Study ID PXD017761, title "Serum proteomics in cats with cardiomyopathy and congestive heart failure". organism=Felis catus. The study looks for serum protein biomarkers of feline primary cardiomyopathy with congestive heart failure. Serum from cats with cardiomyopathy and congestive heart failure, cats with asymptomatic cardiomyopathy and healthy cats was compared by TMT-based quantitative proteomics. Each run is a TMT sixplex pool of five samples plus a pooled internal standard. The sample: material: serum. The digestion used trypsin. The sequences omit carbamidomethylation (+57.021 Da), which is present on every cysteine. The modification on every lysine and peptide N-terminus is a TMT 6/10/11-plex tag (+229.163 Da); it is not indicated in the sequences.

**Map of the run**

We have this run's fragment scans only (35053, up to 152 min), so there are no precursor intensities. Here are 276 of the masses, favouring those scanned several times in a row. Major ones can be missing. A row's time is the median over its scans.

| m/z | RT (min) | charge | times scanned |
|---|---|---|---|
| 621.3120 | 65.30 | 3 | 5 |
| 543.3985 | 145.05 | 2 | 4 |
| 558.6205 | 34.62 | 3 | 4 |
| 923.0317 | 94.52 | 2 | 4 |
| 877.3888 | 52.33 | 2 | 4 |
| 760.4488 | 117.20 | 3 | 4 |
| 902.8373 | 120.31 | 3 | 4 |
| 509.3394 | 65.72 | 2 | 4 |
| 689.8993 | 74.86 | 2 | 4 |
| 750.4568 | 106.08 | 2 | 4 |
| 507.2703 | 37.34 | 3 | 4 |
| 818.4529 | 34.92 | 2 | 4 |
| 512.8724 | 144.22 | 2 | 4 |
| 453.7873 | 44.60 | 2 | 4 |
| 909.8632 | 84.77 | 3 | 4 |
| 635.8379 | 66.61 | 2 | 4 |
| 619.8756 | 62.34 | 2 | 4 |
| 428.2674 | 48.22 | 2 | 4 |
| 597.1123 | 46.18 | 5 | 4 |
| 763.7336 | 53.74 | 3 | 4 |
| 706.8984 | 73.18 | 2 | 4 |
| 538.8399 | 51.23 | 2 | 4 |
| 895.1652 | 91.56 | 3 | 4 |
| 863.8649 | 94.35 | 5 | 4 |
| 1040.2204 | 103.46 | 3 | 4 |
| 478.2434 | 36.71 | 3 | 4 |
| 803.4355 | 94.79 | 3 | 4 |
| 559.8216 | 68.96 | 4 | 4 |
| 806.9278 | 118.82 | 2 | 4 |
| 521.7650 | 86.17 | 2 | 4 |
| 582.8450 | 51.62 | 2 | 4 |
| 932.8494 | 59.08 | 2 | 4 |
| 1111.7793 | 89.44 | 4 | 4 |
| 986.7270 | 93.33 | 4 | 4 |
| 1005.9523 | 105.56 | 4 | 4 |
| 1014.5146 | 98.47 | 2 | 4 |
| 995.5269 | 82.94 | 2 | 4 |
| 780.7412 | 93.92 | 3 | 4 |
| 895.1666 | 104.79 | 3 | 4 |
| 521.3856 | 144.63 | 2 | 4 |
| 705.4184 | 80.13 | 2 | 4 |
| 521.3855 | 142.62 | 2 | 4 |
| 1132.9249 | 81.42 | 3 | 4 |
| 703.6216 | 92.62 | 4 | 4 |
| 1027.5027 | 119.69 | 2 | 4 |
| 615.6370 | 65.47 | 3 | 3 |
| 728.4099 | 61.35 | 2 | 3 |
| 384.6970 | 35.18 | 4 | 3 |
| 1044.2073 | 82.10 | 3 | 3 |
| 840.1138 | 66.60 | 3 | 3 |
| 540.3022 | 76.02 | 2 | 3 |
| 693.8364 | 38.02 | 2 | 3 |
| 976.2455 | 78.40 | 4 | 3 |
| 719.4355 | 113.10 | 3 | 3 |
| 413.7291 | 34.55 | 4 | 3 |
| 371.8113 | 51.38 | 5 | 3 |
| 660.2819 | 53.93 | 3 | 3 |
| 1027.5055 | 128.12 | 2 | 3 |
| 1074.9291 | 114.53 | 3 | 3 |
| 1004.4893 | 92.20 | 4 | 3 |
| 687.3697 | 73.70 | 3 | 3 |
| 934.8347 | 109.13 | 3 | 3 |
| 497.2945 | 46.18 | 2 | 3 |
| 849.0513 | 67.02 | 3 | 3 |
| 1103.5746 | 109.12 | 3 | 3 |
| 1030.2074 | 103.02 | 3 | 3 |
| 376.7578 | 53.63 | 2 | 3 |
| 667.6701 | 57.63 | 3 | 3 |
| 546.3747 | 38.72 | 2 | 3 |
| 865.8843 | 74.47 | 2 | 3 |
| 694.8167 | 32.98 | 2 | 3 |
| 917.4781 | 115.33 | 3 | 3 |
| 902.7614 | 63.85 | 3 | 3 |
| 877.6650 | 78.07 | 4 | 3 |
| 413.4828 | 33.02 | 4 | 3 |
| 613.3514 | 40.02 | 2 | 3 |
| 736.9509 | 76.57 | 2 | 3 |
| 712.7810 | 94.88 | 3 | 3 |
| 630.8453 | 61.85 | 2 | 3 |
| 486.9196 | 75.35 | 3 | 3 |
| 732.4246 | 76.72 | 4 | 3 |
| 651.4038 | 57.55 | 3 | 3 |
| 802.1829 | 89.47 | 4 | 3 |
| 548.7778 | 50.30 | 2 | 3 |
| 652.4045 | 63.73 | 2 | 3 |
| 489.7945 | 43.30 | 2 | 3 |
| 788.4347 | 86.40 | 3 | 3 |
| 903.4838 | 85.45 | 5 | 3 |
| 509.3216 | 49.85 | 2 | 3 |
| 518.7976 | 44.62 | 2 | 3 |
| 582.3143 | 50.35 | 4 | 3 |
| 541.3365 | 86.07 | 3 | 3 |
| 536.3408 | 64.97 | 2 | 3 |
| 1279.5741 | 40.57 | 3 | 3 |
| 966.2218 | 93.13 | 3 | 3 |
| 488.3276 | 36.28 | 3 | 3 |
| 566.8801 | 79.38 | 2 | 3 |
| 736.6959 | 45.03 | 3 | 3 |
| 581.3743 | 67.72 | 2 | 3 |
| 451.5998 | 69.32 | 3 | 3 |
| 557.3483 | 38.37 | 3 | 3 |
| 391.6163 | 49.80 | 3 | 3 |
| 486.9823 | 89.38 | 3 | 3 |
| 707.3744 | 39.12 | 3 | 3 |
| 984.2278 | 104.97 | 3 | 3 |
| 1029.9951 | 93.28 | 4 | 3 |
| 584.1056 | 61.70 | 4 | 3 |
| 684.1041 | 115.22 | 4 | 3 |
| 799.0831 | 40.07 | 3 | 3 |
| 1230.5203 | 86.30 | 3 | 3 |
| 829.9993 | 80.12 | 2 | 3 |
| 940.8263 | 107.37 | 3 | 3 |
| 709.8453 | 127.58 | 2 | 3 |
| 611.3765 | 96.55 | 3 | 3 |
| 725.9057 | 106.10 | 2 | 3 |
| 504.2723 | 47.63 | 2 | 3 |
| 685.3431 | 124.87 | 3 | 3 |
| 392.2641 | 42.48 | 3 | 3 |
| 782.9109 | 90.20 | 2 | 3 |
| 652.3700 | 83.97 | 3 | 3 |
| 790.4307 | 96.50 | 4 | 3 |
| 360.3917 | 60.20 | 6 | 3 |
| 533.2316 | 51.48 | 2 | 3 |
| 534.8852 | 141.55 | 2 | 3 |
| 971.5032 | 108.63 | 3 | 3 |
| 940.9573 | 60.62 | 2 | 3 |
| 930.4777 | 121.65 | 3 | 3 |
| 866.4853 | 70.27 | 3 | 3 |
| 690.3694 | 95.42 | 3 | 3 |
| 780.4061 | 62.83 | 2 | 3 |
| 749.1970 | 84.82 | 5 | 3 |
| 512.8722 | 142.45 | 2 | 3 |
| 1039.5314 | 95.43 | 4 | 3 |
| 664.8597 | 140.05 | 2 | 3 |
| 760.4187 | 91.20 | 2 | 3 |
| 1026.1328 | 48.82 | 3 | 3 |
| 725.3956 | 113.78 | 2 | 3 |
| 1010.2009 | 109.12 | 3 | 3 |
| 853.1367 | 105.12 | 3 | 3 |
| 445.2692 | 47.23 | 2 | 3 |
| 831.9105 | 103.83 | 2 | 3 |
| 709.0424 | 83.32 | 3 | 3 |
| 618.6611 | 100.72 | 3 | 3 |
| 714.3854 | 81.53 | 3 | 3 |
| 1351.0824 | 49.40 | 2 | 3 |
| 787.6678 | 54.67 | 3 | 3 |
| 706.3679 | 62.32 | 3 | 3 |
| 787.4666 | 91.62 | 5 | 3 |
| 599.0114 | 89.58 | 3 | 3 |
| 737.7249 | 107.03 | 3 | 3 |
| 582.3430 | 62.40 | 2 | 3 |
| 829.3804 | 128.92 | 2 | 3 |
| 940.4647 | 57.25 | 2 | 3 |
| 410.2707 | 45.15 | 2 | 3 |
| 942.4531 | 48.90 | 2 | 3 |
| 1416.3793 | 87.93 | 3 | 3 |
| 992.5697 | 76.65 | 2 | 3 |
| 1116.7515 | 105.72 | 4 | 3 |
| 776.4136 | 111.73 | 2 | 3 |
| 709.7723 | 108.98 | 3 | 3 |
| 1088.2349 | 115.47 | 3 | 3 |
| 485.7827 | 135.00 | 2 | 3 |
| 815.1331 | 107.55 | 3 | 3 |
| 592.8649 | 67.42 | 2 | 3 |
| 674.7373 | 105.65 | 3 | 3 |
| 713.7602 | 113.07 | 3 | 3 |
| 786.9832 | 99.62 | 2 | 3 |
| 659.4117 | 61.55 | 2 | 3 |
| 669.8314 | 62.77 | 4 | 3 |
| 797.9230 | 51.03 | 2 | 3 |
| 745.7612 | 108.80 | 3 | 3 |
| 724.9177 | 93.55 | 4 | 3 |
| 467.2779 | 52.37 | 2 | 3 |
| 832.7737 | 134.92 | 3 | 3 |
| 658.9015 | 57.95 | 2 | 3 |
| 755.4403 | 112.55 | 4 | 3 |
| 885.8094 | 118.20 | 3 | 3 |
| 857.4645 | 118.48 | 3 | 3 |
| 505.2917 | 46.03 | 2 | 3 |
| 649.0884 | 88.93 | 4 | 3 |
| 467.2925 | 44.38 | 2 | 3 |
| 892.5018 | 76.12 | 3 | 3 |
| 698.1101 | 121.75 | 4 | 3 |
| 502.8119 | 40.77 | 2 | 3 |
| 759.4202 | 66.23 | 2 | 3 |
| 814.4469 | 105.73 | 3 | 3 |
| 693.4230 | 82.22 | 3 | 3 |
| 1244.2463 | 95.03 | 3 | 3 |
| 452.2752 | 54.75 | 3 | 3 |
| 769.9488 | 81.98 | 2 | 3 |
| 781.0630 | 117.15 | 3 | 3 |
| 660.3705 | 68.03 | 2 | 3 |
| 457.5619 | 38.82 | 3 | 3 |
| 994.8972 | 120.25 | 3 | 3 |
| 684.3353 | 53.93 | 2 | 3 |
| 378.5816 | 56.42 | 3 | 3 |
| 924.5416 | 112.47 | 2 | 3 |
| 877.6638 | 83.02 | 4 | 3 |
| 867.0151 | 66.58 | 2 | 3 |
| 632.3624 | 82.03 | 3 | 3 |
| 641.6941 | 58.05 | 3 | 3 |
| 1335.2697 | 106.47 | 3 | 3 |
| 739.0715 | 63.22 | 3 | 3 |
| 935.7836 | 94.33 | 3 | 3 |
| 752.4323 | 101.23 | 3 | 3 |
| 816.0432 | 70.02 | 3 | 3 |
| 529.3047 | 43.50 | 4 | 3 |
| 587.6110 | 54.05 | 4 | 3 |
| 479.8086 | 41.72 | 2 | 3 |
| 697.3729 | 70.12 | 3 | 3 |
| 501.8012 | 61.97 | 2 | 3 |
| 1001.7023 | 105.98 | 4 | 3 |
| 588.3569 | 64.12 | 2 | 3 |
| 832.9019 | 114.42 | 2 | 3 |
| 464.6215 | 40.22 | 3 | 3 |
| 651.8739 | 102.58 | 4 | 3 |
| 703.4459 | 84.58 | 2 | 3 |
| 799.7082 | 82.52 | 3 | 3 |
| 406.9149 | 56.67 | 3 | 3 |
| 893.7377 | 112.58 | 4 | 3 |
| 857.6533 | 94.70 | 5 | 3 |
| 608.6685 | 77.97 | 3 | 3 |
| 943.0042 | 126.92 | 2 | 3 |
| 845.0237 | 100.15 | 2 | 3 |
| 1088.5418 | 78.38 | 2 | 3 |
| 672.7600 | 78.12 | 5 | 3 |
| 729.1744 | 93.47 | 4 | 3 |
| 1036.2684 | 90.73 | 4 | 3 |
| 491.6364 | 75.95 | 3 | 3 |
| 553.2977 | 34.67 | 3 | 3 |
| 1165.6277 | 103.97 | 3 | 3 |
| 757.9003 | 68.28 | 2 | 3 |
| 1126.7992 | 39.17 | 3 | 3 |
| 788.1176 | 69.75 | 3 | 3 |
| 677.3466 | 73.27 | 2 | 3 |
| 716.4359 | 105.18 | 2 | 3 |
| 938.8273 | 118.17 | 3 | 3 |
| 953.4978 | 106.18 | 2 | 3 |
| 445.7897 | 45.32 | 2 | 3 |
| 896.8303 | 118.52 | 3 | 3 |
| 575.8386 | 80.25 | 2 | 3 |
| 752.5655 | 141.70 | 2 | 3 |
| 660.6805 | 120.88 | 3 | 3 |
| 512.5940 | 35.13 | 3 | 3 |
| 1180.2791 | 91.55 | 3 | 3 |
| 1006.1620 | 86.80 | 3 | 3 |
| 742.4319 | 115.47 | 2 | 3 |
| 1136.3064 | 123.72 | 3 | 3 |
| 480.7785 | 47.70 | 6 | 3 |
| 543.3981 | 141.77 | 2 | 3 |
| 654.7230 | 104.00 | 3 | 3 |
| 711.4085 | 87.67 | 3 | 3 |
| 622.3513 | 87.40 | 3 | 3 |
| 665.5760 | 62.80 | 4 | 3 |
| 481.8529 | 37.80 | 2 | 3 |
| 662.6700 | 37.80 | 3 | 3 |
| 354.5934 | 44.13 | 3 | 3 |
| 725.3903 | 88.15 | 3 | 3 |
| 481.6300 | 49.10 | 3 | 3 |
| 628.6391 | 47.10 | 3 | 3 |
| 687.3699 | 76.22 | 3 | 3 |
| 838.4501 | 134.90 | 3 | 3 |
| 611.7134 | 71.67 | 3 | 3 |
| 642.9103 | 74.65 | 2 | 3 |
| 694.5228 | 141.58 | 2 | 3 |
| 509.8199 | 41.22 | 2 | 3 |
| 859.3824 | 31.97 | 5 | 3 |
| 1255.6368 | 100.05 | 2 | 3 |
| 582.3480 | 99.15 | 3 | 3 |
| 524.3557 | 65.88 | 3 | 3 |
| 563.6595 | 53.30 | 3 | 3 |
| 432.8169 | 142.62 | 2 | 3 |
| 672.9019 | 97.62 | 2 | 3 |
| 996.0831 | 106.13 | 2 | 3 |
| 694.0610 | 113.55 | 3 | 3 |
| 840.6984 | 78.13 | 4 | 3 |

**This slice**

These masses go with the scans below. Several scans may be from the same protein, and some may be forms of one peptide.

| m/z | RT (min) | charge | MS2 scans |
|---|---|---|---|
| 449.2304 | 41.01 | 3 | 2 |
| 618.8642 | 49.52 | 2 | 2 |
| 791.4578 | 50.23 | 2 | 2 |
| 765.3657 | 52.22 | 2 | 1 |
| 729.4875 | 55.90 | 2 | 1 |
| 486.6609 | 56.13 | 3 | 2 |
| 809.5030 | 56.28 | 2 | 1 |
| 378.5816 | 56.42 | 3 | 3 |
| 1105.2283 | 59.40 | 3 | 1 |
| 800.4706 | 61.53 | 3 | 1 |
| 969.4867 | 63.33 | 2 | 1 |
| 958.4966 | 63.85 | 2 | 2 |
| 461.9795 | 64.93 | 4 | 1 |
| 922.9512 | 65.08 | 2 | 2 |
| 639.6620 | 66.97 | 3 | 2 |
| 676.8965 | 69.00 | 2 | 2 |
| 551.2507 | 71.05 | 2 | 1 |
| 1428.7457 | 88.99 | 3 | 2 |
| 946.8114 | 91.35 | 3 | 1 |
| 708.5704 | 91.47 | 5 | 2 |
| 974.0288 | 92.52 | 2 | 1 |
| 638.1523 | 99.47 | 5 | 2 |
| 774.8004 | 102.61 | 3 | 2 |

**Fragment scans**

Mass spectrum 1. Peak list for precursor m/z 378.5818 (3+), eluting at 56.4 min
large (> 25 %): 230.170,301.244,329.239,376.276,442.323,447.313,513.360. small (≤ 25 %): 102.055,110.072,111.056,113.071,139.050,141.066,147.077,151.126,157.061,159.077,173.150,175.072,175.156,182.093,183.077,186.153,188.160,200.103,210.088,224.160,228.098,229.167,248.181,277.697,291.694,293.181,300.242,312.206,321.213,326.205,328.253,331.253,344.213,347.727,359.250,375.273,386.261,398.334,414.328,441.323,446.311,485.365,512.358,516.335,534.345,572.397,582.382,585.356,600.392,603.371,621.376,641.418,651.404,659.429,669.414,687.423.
Peak assignments: y1 (376.276), b2 (442.323), b1 (329.239), y2 (447.313), whole tag (230.170), b3 (513.360), a1 (301.244), b4-18 (582.382), y3 (534.345), b4 (600.392), b5-18 (669.414), a2 (414.328), internal SS-28 (147.077), a3 (485.365), y4 (621.376), internal AS (159.077), internal SS-18 (157.061), a4 (572.397), b5 (687.423), y3-18 (516.335), internal SS (175.072), internal AS-18 (141.066), y1-17 (359.250), a5 (659.429), y2^2+ (224.160), y4-18 (603.371)
Possible peptides: {"VLASSAK": 0.99}

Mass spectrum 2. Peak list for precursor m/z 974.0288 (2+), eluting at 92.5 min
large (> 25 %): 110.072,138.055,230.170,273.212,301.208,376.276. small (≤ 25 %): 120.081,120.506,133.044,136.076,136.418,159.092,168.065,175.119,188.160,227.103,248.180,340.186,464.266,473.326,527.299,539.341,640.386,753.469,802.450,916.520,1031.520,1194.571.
Peak assignments: whole tag (230.170), y1 (376.276), b1 (301.208), a1 (273.212), imm(Y) (136.076), b3 (527.299), b4 (640.386), y7 (1194.571), y6 (1031.520), b6 (916.520), internal PEL (340.186), b5 (753.469), internal PE (227.103), y2 (539.341)
Possible peptides: {"APELLYYAEEYK": 0.99}

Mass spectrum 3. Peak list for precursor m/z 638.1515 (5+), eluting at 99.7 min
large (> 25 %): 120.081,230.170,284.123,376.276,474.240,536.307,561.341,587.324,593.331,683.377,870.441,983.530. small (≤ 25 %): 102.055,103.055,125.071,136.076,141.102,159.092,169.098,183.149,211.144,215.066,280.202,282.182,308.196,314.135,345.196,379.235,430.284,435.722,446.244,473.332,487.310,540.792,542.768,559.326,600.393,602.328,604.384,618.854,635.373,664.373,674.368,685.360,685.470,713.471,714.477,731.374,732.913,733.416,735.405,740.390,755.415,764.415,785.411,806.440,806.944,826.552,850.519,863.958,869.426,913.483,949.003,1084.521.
Peak assignments: b6 (870.441), b3 (587.324), imm(F) (120.081), y2 (536.307), whole tag (230.170), b2 (474.240), b7 (983.530), y7^2+ (683.377), internal PAD (284.123), y1 (376.276), internal PPLAVD (593.331), y5^2+ (561.341), y15^3+ (735.405), internal PPLA (379.235), y10^2+ (863.958), y8^2+ isotope (733.416), internal LP-28 (183.149), internal LPP (308.196), y6^2+ (618.854), y8^2+ (732.913), y3 (635.373), internal LPA (282.182), y7-18^2+ (674.368), internal LP (211.144), y9^2+ isotope (806.944), y9^2+ (806.440), b1 (345.196), a2 (446.244), a3 (559.326), internal EDKE (731.374), imm(E) (102.055), y12^2+ (949.003), internal PA (169.098), b5 (755.415), y4 (764.415), internal KE (487.310), internal PA-28 (141.102)
Possible peptides: {"DELPADLPPLAVDFVEDKEVCK": 0.99}

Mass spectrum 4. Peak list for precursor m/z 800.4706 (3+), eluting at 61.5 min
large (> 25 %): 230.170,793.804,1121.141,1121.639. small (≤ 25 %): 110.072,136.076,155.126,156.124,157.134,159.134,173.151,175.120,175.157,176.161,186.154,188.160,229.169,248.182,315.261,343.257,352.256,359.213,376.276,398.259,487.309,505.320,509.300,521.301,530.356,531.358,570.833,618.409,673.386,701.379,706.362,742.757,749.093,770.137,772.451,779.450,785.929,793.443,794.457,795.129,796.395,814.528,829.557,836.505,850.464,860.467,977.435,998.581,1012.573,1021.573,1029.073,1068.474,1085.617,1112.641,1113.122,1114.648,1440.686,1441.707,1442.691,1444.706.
Peak assignments: none
Possible peptides: not identified

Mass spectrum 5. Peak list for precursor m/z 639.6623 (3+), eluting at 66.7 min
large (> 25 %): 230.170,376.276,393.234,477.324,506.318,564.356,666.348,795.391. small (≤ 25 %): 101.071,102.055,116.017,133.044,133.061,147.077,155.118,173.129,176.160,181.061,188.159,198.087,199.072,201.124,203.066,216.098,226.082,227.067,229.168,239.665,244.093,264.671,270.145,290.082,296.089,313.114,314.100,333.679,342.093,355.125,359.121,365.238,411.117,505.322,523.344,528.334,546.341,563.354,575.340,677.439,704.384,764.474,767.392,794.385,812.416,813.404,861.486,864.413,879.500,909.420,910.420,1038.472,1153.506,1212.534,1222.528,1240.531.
Peak assignments: y3 (564.356), b2 (506.318), whole tag (230.170), b1 (393.234), b4 (795.391), y1 (376.276), y2 (477.324), b3 (666.348), internal N[+0.9840]Q (244.093), b5 (910.420), y4 (677.439), y6 (879.500), b8-18 (1222.528), a1 (365.238), a4 (767.392), imm(C(cam)) (133.044), y5 (764.474), internal SI-28 (173.129), imm(E) (102.055), b7 (1153.506), b6 (1038.472), internal DS (203.066), internal CE (290.082), b8 (1240.531), internal N[+0.9840]QD (359.121), imm(Q) (101.071), internal SI (201.124), y3-18 (546.341), y6-18 (861.486), internal N[+0.9840]Q-28 (216.098), a8 (1212.534)
Possible peptides: {"YICEN[+0.9840]QDSISTK": 0.98}

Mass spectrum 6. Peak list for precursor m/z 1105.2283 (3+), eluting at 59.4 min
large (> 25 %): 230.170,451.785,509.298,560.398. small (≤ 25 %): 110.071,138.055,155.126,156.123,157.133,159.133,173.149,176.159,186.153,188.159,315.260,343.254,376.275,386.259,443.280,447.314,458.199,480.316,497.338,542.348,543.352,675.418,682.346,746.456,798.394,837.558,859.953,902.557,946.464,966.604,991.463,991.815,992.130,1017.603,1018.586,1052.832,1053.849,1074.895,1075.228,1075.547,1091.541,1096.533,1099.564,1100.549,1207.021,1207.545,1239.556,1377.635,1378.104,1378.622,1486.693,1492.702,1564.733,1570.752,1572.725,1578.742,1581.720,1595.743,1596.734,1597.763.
Peak assignments: whole tag (230.170), y7^2+ (509.298), y6^2+ (451.785), y3 (560.398), b9^2+ (798.394), y13^2+ (859.953), y1 (376.275), b1 (343.254), a1 (315.260), precursor-17^3+ (1099.564), y2 (447.314), y5 (746.456), y10^2+ (682.346), y7 (1017.603), b2 (480.316), b4 (966.604), y6 (902.557), imm(H) (110.071), y4 (675.418), b9-17 (1578.742), b19^2+ (1377.635), b14^2+ (1091.541), y11 (1492.702), b3 (837.558), internal ADDR (458.199)
Possible peptides: {"IHKECCHGDLLECADDRADLAK": 0.99}

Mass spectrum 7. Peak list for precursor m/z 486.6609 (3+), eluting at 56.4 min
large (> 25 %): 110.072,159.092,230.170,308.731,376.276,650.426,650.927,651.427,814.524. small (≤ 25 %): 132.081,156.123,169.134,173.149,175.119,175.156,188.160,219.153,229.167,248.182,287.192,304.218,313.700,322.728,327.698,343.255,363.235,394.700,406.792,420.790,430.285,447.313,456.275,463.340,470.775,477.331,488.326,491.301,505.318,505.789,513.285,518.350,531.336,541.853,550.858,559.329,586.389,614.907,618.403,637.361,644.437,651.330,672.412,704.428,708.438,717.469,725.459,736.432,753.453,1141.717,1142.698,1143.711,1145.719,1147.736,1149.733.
Peak assignments: whole tag (230.170), y1 (376.276), y5 (814.524), b2^2+ (322.728), y3 (618.403), y2 (505.318), b4^2+ (420.790), b6^2+ (541.853), b1 (287.192), b5^2+ (477.331), y4 (717.469), y6^2+ (586.389)
Possible peptides: {"GKPVLEK": 0.99}

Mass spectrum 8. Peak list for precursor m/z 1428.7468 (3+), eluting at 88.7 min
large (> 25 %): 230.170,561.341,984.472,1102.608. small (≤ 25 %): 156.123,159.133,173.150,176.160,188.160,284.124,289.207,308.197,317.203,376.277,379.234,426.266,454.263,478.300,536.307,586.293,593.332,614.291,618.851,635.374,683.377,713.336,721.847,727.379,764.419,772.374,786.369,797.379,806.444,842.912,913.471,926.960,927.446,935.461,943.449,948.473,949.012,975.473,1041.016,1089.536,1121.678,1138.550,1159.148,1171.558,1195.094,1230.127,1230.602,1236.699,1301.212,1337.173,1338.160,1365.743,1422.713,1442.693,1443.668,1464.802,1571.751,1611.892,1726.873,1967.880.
Relative to scan 3, this peptide measures about 1097.50 Da heavier. Shared peaks include that scan's y2, y3, y4, y5^2+, y6^2+, y7^2+, y9^2+ and y12^2+. Shifted by that mass: scan 3's b1 to 1442.693 (b10 here), b2 to 1571.751 (b11 here).
Peak assignments: b15^2+ (984.472), whole tag (230.170), y15^2+ (1102.608), y5^2+ (561.341), b16^2+ (1041.016), y16^2+ (1159.148), y5 (1121.678), y2 (536.307), y9^2+ (806.444), b11^2+ (786.369), b1 (317.203), b12^2+ (842.912), y3 (635.374), b10^2+ (721.847), b17^2+ (1089.536), y1 (376.277), b3 (614.291), internal PPLA (379.234), y7 (1365.743), y9 (1611.892), y4 (764.419), internal PAD (284.124), b10 (1442.693), y6 (1236.699), b2 (454.263), internal LPP (308.197), b20^2+ (1230.127), b15-18^2+ (975.473), b4 (727.379), internal PPLAVD (593.332), b8 (1171.558), b11 (1571.751), a1 (289.207), b22^2+ (1337.173), y12^2+ (949.012), b6 (943.449), y8 (1464.802), b14^2+ (926.960), y7^2+ (683.377), b8^2+ (586.293), y6^2+ (618.851), b10-17^2+ (713.336), a2 (426.266), internal PPLAV (478.300)
Possible peptides: {"SHCISEVERDELPADLPPLAVDFVEDKEVCK": 0.99}

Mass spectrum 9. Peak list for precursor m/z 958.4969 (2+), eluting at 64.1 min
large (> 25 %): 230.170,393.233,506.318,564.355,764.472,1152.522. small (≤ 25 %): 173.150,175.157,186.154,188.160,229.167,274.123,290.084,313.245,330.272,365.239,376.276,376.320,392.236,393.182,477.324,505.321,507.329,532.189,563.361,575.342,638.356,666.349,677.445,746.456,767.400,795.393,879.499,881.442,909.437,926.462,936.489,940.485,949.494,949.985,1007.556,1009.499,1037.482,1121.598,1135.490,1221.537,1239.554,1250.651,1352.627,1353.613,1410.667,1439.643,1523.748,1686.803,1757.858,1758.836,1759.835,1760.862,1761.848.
Compared with scan 5, the neutral mass is about 0.99 Da lighter. Shared peaks include scan 5's b3, b4, y1, y2, y3, y4, y5 and y6. Shifted by that mass: scan 5's b5 to 909.437, b6 to 1037.482, b7 to 1152.522, b8 to 1239.554.
Peak assignments: whole tag (230.170), b1 (393.233), y3 (564.355), y5 (764.472), b7 (1152.522), b2 (506.318), y1 (376.276), a1 (365.239), y2 (477.324), precursor-17^2+ (949.985), y10 (1410.667), b4 (795.393), b3 (666.349), precursor-18^2+ (949.494), y6 (879.499), b5 (909.437), y11 (1523.748), b8 (1239.554), y8 (1121.598), b6 (1037.482), y9 (1250.651), y7 (1007.556), a4 (767.400), b9 (1352.627), y4 (677.445), a3 (638.356), b7-17 (1135.490), a6 (1009.499), b8-18 (1221.537), a5 (881.442), y5-18 (746.456), internal IC (274.123)
Possible peptides: {"YICENQDSISTK": 0.99}

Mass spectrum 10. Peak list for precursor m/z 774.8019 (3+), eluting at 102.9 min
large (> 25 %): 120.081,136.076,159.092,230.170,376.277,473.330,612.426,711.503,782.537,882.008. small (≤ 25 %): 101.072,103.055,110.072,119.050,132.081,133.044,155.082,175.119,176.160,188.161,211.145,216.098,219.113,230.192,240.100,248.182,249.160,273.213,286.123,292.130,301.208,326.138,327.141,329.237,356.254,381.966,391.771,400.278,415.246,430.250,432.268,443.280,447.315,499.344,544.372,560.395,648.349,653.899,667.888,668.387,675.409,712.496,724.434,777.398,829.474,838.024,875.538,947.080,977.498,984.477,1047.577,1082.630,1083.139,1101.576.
Peak assignments: whole tag (230.170), imm(F) (120.081), y1 (376.277), b12^2+ (882.008), y3 (560.395), b5 (777.398), y2 (447.315), b9^2+ (724.434), b2 (430.250), b8^2+ isotope (668.387), b8^2+ (667.888), b1 (301.208), y6 (875.538), b4 (648.349), y13^2+ (947.080), a1 (273.213), b7 (977.498), y11^2+ (838.024)
Possible peptides: {"AEFAEISKLVTDLAK": 0.99}

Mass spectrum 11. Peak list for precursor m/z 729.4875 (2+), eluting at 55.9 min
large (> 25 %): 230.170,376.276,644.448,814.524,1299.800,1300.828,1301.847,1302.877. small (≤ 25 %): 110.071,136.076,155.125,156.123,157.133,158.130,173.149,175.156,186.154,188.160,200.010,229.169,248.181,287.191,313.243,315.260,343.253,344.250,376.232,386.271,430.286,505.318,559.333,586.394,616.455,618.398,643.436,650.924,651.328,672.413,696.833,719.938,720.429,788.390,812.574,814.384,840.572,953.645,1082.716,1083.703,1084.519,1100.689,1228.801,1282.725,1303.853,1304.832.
Same neutral mass as scan 7, in a different charge state and at about the same time. Recurring here: scan 7's b1, y1, y2, y3, y5 and y6^2+.
Peak assignments: whole tag (230.170), y5 (814.524), y1 (376.276), b2 (644.448), a2 (616.455), y2 (505.318), b4 (840.572), y3 (618.398), b5 (953.645), a4 (812.574), y6^2+ (586.394), b1 (287.191)
Possible peptides: {"GKPVLEK": 0.95}

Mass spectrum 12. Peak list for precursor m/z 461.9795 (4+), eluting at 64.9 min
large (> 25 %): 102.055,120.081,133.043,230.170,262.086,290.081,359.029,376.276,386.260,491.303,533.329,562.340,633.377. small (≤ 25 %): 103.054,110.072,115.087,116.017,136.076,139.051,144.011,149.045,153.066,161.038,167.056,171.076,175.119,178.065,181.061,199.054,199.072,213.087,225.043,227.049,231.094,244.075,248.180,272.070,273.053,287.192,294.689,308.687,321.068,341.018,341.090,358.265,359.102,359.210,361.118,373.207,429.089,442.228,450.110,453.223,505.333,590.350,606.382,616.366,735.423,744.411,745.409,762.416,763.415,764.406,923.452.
Peak assignments: imm(C(cam)) (133.043), b2 (386.260), y1 (376.276), imm(F) (120.081), y2 (491.303), y3 (562.340), y4 (633.377), b3 (533.329), whole tag (230.170), imm(E) (102.055), internal EC (290.081), internal EC-28 (262.086), a2 (358.265), b5 (763.415), b4-18 (616.366), b1 (287.192), internal CEA (361.118), a3 (505.333), a5 (735.423), b5-18 (745.409), internal EC-18 (272.070), y5 (762.416), b6 (923.452), internal ECC (450.110), internal CC (321.068), y5-18 (744.411)
Possible peptides: {"GVFTECCEAADK": 0.99}

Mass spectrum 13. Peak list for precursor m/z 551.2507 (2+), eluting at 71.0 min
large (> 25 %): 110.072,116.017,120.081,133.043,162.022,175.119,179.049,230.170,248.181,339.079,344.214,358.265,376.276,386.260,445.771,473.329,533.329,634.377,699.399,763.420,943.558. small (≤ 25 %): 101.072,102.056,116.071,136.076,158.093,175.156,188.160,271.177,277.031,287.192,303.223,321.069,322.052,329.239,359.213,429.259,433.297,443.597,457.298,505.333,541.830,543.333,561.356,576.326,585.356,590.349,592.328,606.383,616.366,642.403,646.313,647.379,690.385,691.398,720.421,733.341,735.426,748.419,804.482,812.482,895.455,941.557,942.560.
Against scan 12, the neutral mass is about 743.40 Da lighter. The peaks in common include scan 12's b1, b2, b3 and b5.
Peak assignments: whole tag (230.170), y1 (179.049), imm(C(cam)) (133.043), b2 (386.260), b3 (533.329), imm(F) (120.081), b5 (763.420), b4 (634.377), y2 (339.079), a2 (358.265), b1 (287.192), a5 (735.426), b4-18 (616.366), y2-18 (321.069), a3 (505.333), imm(E) (102.056), a4 (606.383)
Possible peptides: {"GVFTECC": 0.99}

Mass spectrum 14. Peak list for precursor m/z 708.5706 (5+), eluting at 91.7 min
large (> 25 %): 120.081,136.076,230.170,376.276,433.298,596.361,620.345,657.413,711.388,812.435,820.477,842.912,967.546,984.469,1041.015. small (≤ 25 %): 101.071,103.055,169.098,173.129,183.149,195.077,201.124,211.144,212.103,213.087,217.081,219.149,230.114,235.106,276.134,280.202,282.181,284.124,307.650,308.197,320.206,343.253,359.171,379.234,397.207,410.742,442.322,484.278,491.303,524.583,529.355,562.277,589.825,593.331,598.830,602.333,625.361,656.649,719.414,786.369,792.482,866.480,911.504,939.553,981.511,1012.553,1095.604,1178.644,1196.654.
Relative to scan 8, this peptide measures about 745.40 Da lighter. Shared peaks include scan 8's b11^2+, b12^2+, b15^2+, b16^2+ and y1. Moved by the same mass: scan 8's y6 to 491.303 (y2 here), y7 to 620.345 (y3 here), y8 to 719.414 (y4 here), y9 to 866.480 (y5 here).
Peak assignments: imm(F) (120.081), b15^2+ (984.469), y3 (620.345), y1 (376.276), b12^2+ (842.912), b16^2+ (1041.015), whole tag (230.170), y2 (491.303), internal PAD (284.124), b15^3+ (656.649), b11^2+ (786.369), y4 (719.414), internal PPLAVD (593.331), internal PPLA (379.234), internal LPP (308.197), y5 (866.480), y6 (981.511), y3-18 (602.333), b12^3+ (562.277), b3^2+ (307.650), internal LPAD (397.207), internal LPA (282.181), b11^3+ (524.583)
Possible peptides: {"SHCISEVERDELPADLPPLAVDFVEDK": 0.90}

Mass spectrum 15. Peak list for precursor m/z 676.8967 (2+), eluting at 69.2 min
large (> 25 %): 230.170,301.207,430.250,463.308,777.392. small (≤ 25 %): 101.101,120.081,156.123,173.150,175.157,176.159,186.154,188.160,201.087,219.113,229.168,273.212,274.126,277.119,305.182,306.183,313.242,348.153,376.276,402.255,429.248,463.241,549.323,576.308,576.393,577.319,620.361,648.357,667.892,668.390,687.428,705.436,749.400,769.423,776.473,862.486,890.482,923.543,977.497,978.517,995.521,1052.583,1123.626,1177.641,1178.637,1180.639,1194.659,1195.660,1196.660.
Relative to scan 10, this peptide measures about 969.61 Da lighter. The peaks in common include that scan's b1, b2, b4, b5 and y1.
Peak assignments: whole tag (230.170), b2 (430.250), b5 (777.392), y2 (463.308), b1 (301.207), b4 (648.357), b3 (577.319), a1 (273.212), y3 (576.393), y1 (376.276), a2 (402.255), b6 (890.482), y4 (705.436), y6 (923.543), a3 (549.323), y5 (776.473), a5 (749.400), y7 (1052.583), internal EFA (348.153), precursor-18^2+ isotope (668.390), a4 (620.361), internal AE (201.087), a6 (862.486), internal FA (219.113), precursor-18^2+ (667.892), imm(F) (120.081), internal EF (277.119), y4-18 (687.428)
Possible peptides: {"AEFAEISK": 0.99}

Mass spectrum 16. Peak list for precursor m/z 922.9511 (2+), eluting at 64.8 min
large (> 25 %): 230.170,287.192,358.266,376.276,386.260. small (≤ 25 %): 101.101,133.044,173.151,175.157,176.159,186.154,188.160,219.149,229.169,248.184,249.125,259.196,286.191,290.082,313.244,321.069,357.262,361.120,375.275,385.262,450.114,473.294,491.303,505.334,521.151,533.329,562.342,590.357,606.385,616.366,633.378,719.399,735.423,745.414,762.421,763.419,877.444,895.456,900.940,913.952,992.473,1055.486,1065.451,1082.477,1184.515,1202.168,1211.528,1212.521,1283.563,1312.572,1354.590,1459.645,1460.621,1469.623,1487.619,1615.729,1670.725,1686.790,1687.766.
The same neutral mass as scan 12, in a different charge state and at about the same time. Recurring here: scan 12's b2, b3, b5, y1, y2, y3, y4 and y5.
Peak assignments: y1 (376.276), whole tag (230.170), b2 (386.260), a2 (358.266), b1 (287.192), b11 (1469.623), b3 (533.329), b5 (763.419), y4 (633.378), y7 (1082.477), y2 (491.303), b8 (1212.521), y3 (562.342), b9 (1283.563), y10 (1459.645), y9 (1312.572), precursor-18^2+ (913.952), y5 (762.421), a3 (505.334), y8 (1211.528), a1 (259.196), a5 (735.423), b10 (1354.590), imm(C(cam)) (133.044), internal EC (290.082), b4-18 (616.366), internal ECC (450.114), internal CC (321.069), internal CEA (361.120), internal CCEA (521.151), y2-18 (473.294), b5-18 (745.414), internal FT (249.125)
Possible peptides: {"GVFTECCEAADK": 0.99}

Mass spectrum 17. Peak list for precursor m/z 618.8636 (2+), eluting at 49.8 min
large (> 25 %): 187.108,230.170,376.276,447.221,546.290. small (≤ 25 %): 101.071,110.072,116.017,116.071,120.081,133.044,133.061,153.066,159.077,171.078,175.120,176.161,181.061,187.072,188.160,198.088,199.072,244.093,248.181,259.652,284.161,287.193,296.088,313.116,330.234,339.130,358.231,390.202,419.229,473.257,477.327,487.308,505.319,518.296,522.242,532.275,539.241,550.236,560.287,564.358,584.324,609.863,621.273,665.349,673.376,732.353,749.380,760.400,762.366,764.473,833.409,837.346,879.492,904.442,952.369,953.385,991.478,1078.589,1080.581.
Compared with scan 9, this peptide measures about 679.27 Da lighter. The peaks in common include that scan's y1, y2, y3, y5 and y6. Shifted by that mass: scan 9's b7 to 473.257 (b2 here), b8 to 560.287 (b3 here), b9 to 673.376 (b4 here).
Peak assignments: whole tag (230.170), y1 (376.276), b2 (473.257), b1 (358.231), y5 (764.473), b3 (560.287), y3 (564.358), y6 (879.492), precursor-18^2+ (609.863), b4 (673.376), a1 (330.234), y2 (477.327), b5 (760.400), imm(Q) (101.071)
Possible peptides: {"QDSISTK": 0.98}

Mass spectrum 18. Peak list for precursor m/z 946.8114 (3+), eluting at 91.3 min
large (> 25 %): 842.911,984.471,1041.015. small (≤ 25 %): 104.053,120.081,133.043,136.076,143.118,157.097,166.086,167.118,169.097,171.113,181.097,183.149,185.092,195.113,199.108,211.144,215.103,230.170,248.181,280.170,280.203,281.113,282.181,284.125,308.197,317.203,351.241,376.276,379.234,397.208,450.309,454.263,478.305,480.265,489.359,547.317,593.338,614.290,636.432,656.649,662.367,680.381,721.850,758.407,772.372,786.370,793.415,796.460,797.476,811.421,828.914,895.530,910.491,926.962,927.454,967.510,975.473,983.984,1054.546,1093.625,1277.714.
Relative to scan 14, the neutral mass is about 700.40 Da lighter. Recurring here: scan 14's b11^2+, b12^2+, b15^2+ and b16^2+. Moved by the same mass: scan 14's y6 to 281.113 (y2 here).
Peak assignments: b15^2+ (984.471), b16^2+ (1041.015), b12^2+ (842.911), internal PPLA (379.234), y7 (758.407), b11^2+ (786.370), whole tag (230.170), internal LPP (308.197), internal PAD (284.125), imm(C(cam)) (133.043), internal LPA (282.181), internal LP-28 (183.149), imm(F) (120.081), b1 (317.203), internal LP (211.144), y2 (281.113), internal PPLAV (478.305), b10^2+ (721.850), internal PP (195.113), b2 (454.263), b3 (614.290), internal LPAD (397.208), internal AV (171.113), internal PP-28 (167.118), b15-18^2+ (975.473), b14^2+ (926.962), y1 (166.086), internal PA (169.097), internal AV-28 (143.118), internal VD (215.103)
Possible peptides: {"SHCISEVERDELPADLPPLAVDF": 0.99}

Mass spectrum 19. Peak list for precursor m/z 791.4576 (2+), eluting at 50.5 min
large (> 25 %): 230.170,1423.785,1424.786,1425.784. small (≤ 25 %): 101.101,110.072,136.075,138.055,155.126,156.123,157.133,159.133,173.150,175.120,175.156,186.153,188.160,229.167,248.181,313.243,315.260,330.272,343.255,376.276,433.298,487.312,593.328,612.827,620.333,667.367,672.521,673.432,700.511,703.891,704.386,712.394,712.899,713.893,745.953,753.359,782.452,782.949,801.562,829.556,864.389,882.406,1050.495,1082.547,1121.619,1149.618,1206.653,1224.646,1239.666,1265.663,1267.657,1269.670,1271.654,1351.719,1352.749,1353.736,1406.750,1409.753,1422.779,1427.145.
Peak assignments: whole tag (230.170), y4 (753.359), b2 (700.511), b3 (829.556), b1 (343.255), y5 (882.406), y1 (376.276), a1 (315.260), precursor-17^2+ (782.949), y2 (433.298), y6^2+ (620.333), y3 (593.328), y6 (1239.666), precursor-18^2+ (782.452), a3 (801.562), y5-18 (864.389), a5 (1121.619), a2 (672.521), b5 (1149.618)
Possible peptides: {"LKECCGK": 0.99}

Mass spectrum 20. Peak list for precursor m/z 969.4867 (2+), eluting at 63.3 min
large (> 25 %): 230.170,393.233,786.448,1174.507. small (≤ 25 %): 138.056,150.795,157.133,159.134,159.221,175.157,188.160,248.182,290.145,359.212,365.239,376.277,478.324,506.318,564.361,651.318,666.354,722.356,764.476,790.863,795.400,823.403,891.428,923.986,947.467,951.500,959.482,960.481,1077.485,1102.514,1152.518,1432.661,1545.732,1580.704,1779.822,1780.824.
Relative to scan 9, the neutral mass is about 21.98 Da heavier. The peaks in common include scan 9's b1, b2, b3, b4, y1, y3 and y5. Moved by the same mass: that scan's b7 to 1174.507, y10 to 1432.661, y11 to 1545.732.
Peak assignments: whole tag (230.170), b1 (393.233), b7 (1174.507), y1 (376.277), a1 (365.239), y5 (764.476), b4 (795.400), b2 (506.318), precursor-18^2+ (960.481), y10 (1432.661), b5-18 (891.428), y3 (564.361), y11 (1545.732), a2 (478.324), b3 (666.354)
Possible peptides: {"YICENQDSISTK with a sodium ion in place of a proton (+21.982 Da) (unlocalised)": 0.90}

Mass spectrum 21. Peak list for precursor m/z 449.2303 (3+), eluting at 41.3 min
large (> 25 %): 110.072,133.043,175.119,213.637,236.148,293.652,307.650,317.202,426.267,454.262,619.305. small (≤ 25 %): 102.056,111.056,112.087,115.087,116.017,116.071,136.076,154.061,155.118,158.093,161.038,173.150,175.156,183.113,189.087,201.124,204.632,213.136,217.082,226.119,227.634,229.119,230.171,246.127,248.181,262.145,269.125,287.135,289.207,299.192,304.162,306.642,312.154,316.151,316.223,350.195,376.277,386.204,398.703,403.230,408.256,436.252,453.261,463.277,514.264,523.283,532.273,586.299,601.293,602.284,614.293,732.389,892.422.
Against scan 18, the neutral mass is about 1492.74 Da lighter. The peaks in common include scan 18's b1, b2 and b3.
Peak assignments: imm(C(cam)) (133.043), y5 (619.305), b2 (454.262), y1 (175.119), imm(H) (110.072), b1 (317.202), b3^2+ (307.650), a2 (426.267), whole tag (230.171), b2^2+ (227.634), y6 (732.389), internal SE (217.082), y3 (403.230), b3 (614.293), y2-17 (287.135), y4 (532.273), a3 (586.299), y1-17 (158.093), b2-18 (436.252), a1 (289.207), internal EV (229.119), internal IS (201.124), y3-17 (386.204), y2 (304.162), internal SE-28 (189.087), y7 (892.422), internal SEV (316.151), imm(E) (102.056), imm(R-17) (112.087), internal IS-18 (183.113), y4-18 (514.264), b5-18^2+ (398.703), y5-17 (602.284), y5-18 (601.293)
Possible peptides: {"SHCISEVER": 0.99}

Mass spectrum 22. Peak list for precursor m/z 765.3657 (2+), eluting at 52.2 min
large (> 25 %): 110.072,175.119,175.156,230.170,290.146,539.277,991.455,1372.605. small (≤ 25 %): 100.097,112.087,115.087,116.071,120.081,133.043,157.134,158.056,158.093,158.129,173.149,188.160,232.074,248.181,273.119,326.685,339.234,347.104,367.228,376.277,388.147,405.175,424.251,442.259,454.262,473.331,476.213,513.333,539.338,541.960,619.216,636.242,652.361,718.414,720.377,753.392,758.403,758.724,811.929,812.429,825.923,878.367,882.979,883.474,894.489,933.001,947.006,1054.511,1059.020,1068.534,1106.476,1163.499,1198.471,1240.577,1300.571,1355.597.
Peak assignments: whole tag (230.170), y2 (290.146), y1 (175.119), b3 (539.277), imm(H) (110.072), y8 (991.455), b1 (367.228), y10 (1163.499), b4 (652.361), b9 (1240.577), b6 (894.489), a1 (339.234), b10 (1355.597), y5 (636.242), y1-17 (158.093), y2-17 (273.119), imm(R-17) (112.087), imm(C(cam)) (133.043), b2 (424.251), internal CAD (347.104), y9 (1106.476), y3-17 (388.147), y4 (476.213), y7 (878.367), y3 (405.175), b7 (1054.511), y5-17 (619.216), internal CA (232.074)
Possible peptides: {"HGDLLECADDR": 0.99}

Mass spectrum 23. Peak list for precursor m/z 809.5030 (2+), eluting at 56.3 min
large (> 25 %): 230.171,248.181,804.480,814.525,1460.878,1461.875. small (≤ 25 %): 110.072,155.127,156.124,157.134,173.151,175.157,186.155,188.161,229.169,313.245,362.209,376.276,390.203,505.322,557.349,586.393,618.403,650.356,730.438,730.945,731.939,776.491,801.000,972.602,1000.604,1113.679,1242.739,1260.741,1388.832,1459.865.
Compared with scan 7, this peptide measures about 160.03 Da heavier. Recurring here: that scan's y1, y2, y3, y5 and y6^2+. Moved by the same mass, divided by the ion's charge: scan 7's b5^2+ to 557.349 (b6^2+ here).
Peak assignments: whole tag (230.171), y5 (814.525), b3 (804.480), y1 (376.276), a3 (776.491), y3 (618.403), y2 (505.322), b1 (390.203), b5 (1000.604), a5 (972.602), b6 (1113.679), b7 (1242.739), a1 (362.209), precursor-17^2+ (801.000), b6^2+ (557.349), y6^2+ (586.393)
Possible peptides: {"CGKPVLEK": 0.99}

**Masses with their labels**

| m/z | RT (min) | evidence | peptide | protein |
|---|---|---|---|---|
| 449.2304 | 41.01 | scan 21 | SHCISEVER | ALB |
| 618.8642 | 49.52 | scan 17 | QDSISTK | ALB |
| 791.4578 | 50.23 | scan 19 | LKECCGK | ALB |
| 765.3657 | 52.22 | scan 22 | HGDLLECADDR | ALB |
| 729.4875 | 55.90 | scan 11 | GKPVLEK | ALB |
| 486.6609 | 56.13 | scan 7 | GKPVLEK | ALB |
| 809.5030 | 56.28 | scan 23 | CGKPVLEK | ALB |
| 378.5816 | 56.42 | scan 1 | VLASSAK | ALB |
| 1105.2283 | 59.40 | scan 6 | IHKECCHGDLLECADDRADLAK | ALB |
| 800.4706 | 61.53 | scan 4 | unknown | - |
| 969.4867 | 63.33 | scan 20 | YICENQDSISTK + a sodium ion in place of a proton (+21.982 Da) (site open) | ALB |
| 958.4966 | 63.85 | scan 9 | YICENQDSISTK | ALB |
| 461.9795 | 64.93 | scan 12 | GVFTECCEAADK | ALB |
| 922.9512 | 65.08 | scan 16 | GVFTECCEAADK | ALB |
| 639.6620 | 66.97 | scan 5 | YICEN[+0.9840]QDSISTK | ALB |
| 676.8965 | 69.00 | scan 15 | AEFAEISK | ALB |
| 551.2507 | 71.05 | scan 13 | GVFTECC | ALB |
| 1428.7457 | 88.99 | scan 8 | SHCISEVERDELPADLPPLAVDFVEDKEVCK | ALB |
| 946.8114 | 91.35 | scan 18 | SHCISEVERDELPADLPPLAVDF | ALB |
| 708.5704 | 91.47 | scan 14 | SHCISEVERDELPADLPPLAVDFVEDK | ALB |
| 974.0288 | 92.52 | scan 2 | APELLYYAEEYK | ALB |
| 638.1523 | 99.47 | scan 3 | DELPADLPPLAVDFVEDKEVCK | ALB |
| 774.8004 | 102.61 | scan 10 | AEFAEISKLVTDLAK | ALB |

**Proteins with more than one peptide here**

- Scans 1, 2, 3, 5, 6, 7, 8, 9, 10, 11, 12, 13, 14, 15, 16, 17, 18, 19, 20, 21, 22 and 23: 18 peptides of Albumin (ALB, P49064). These scans cover residues 175-198, 213-219 and 250-341 of its 608 residues.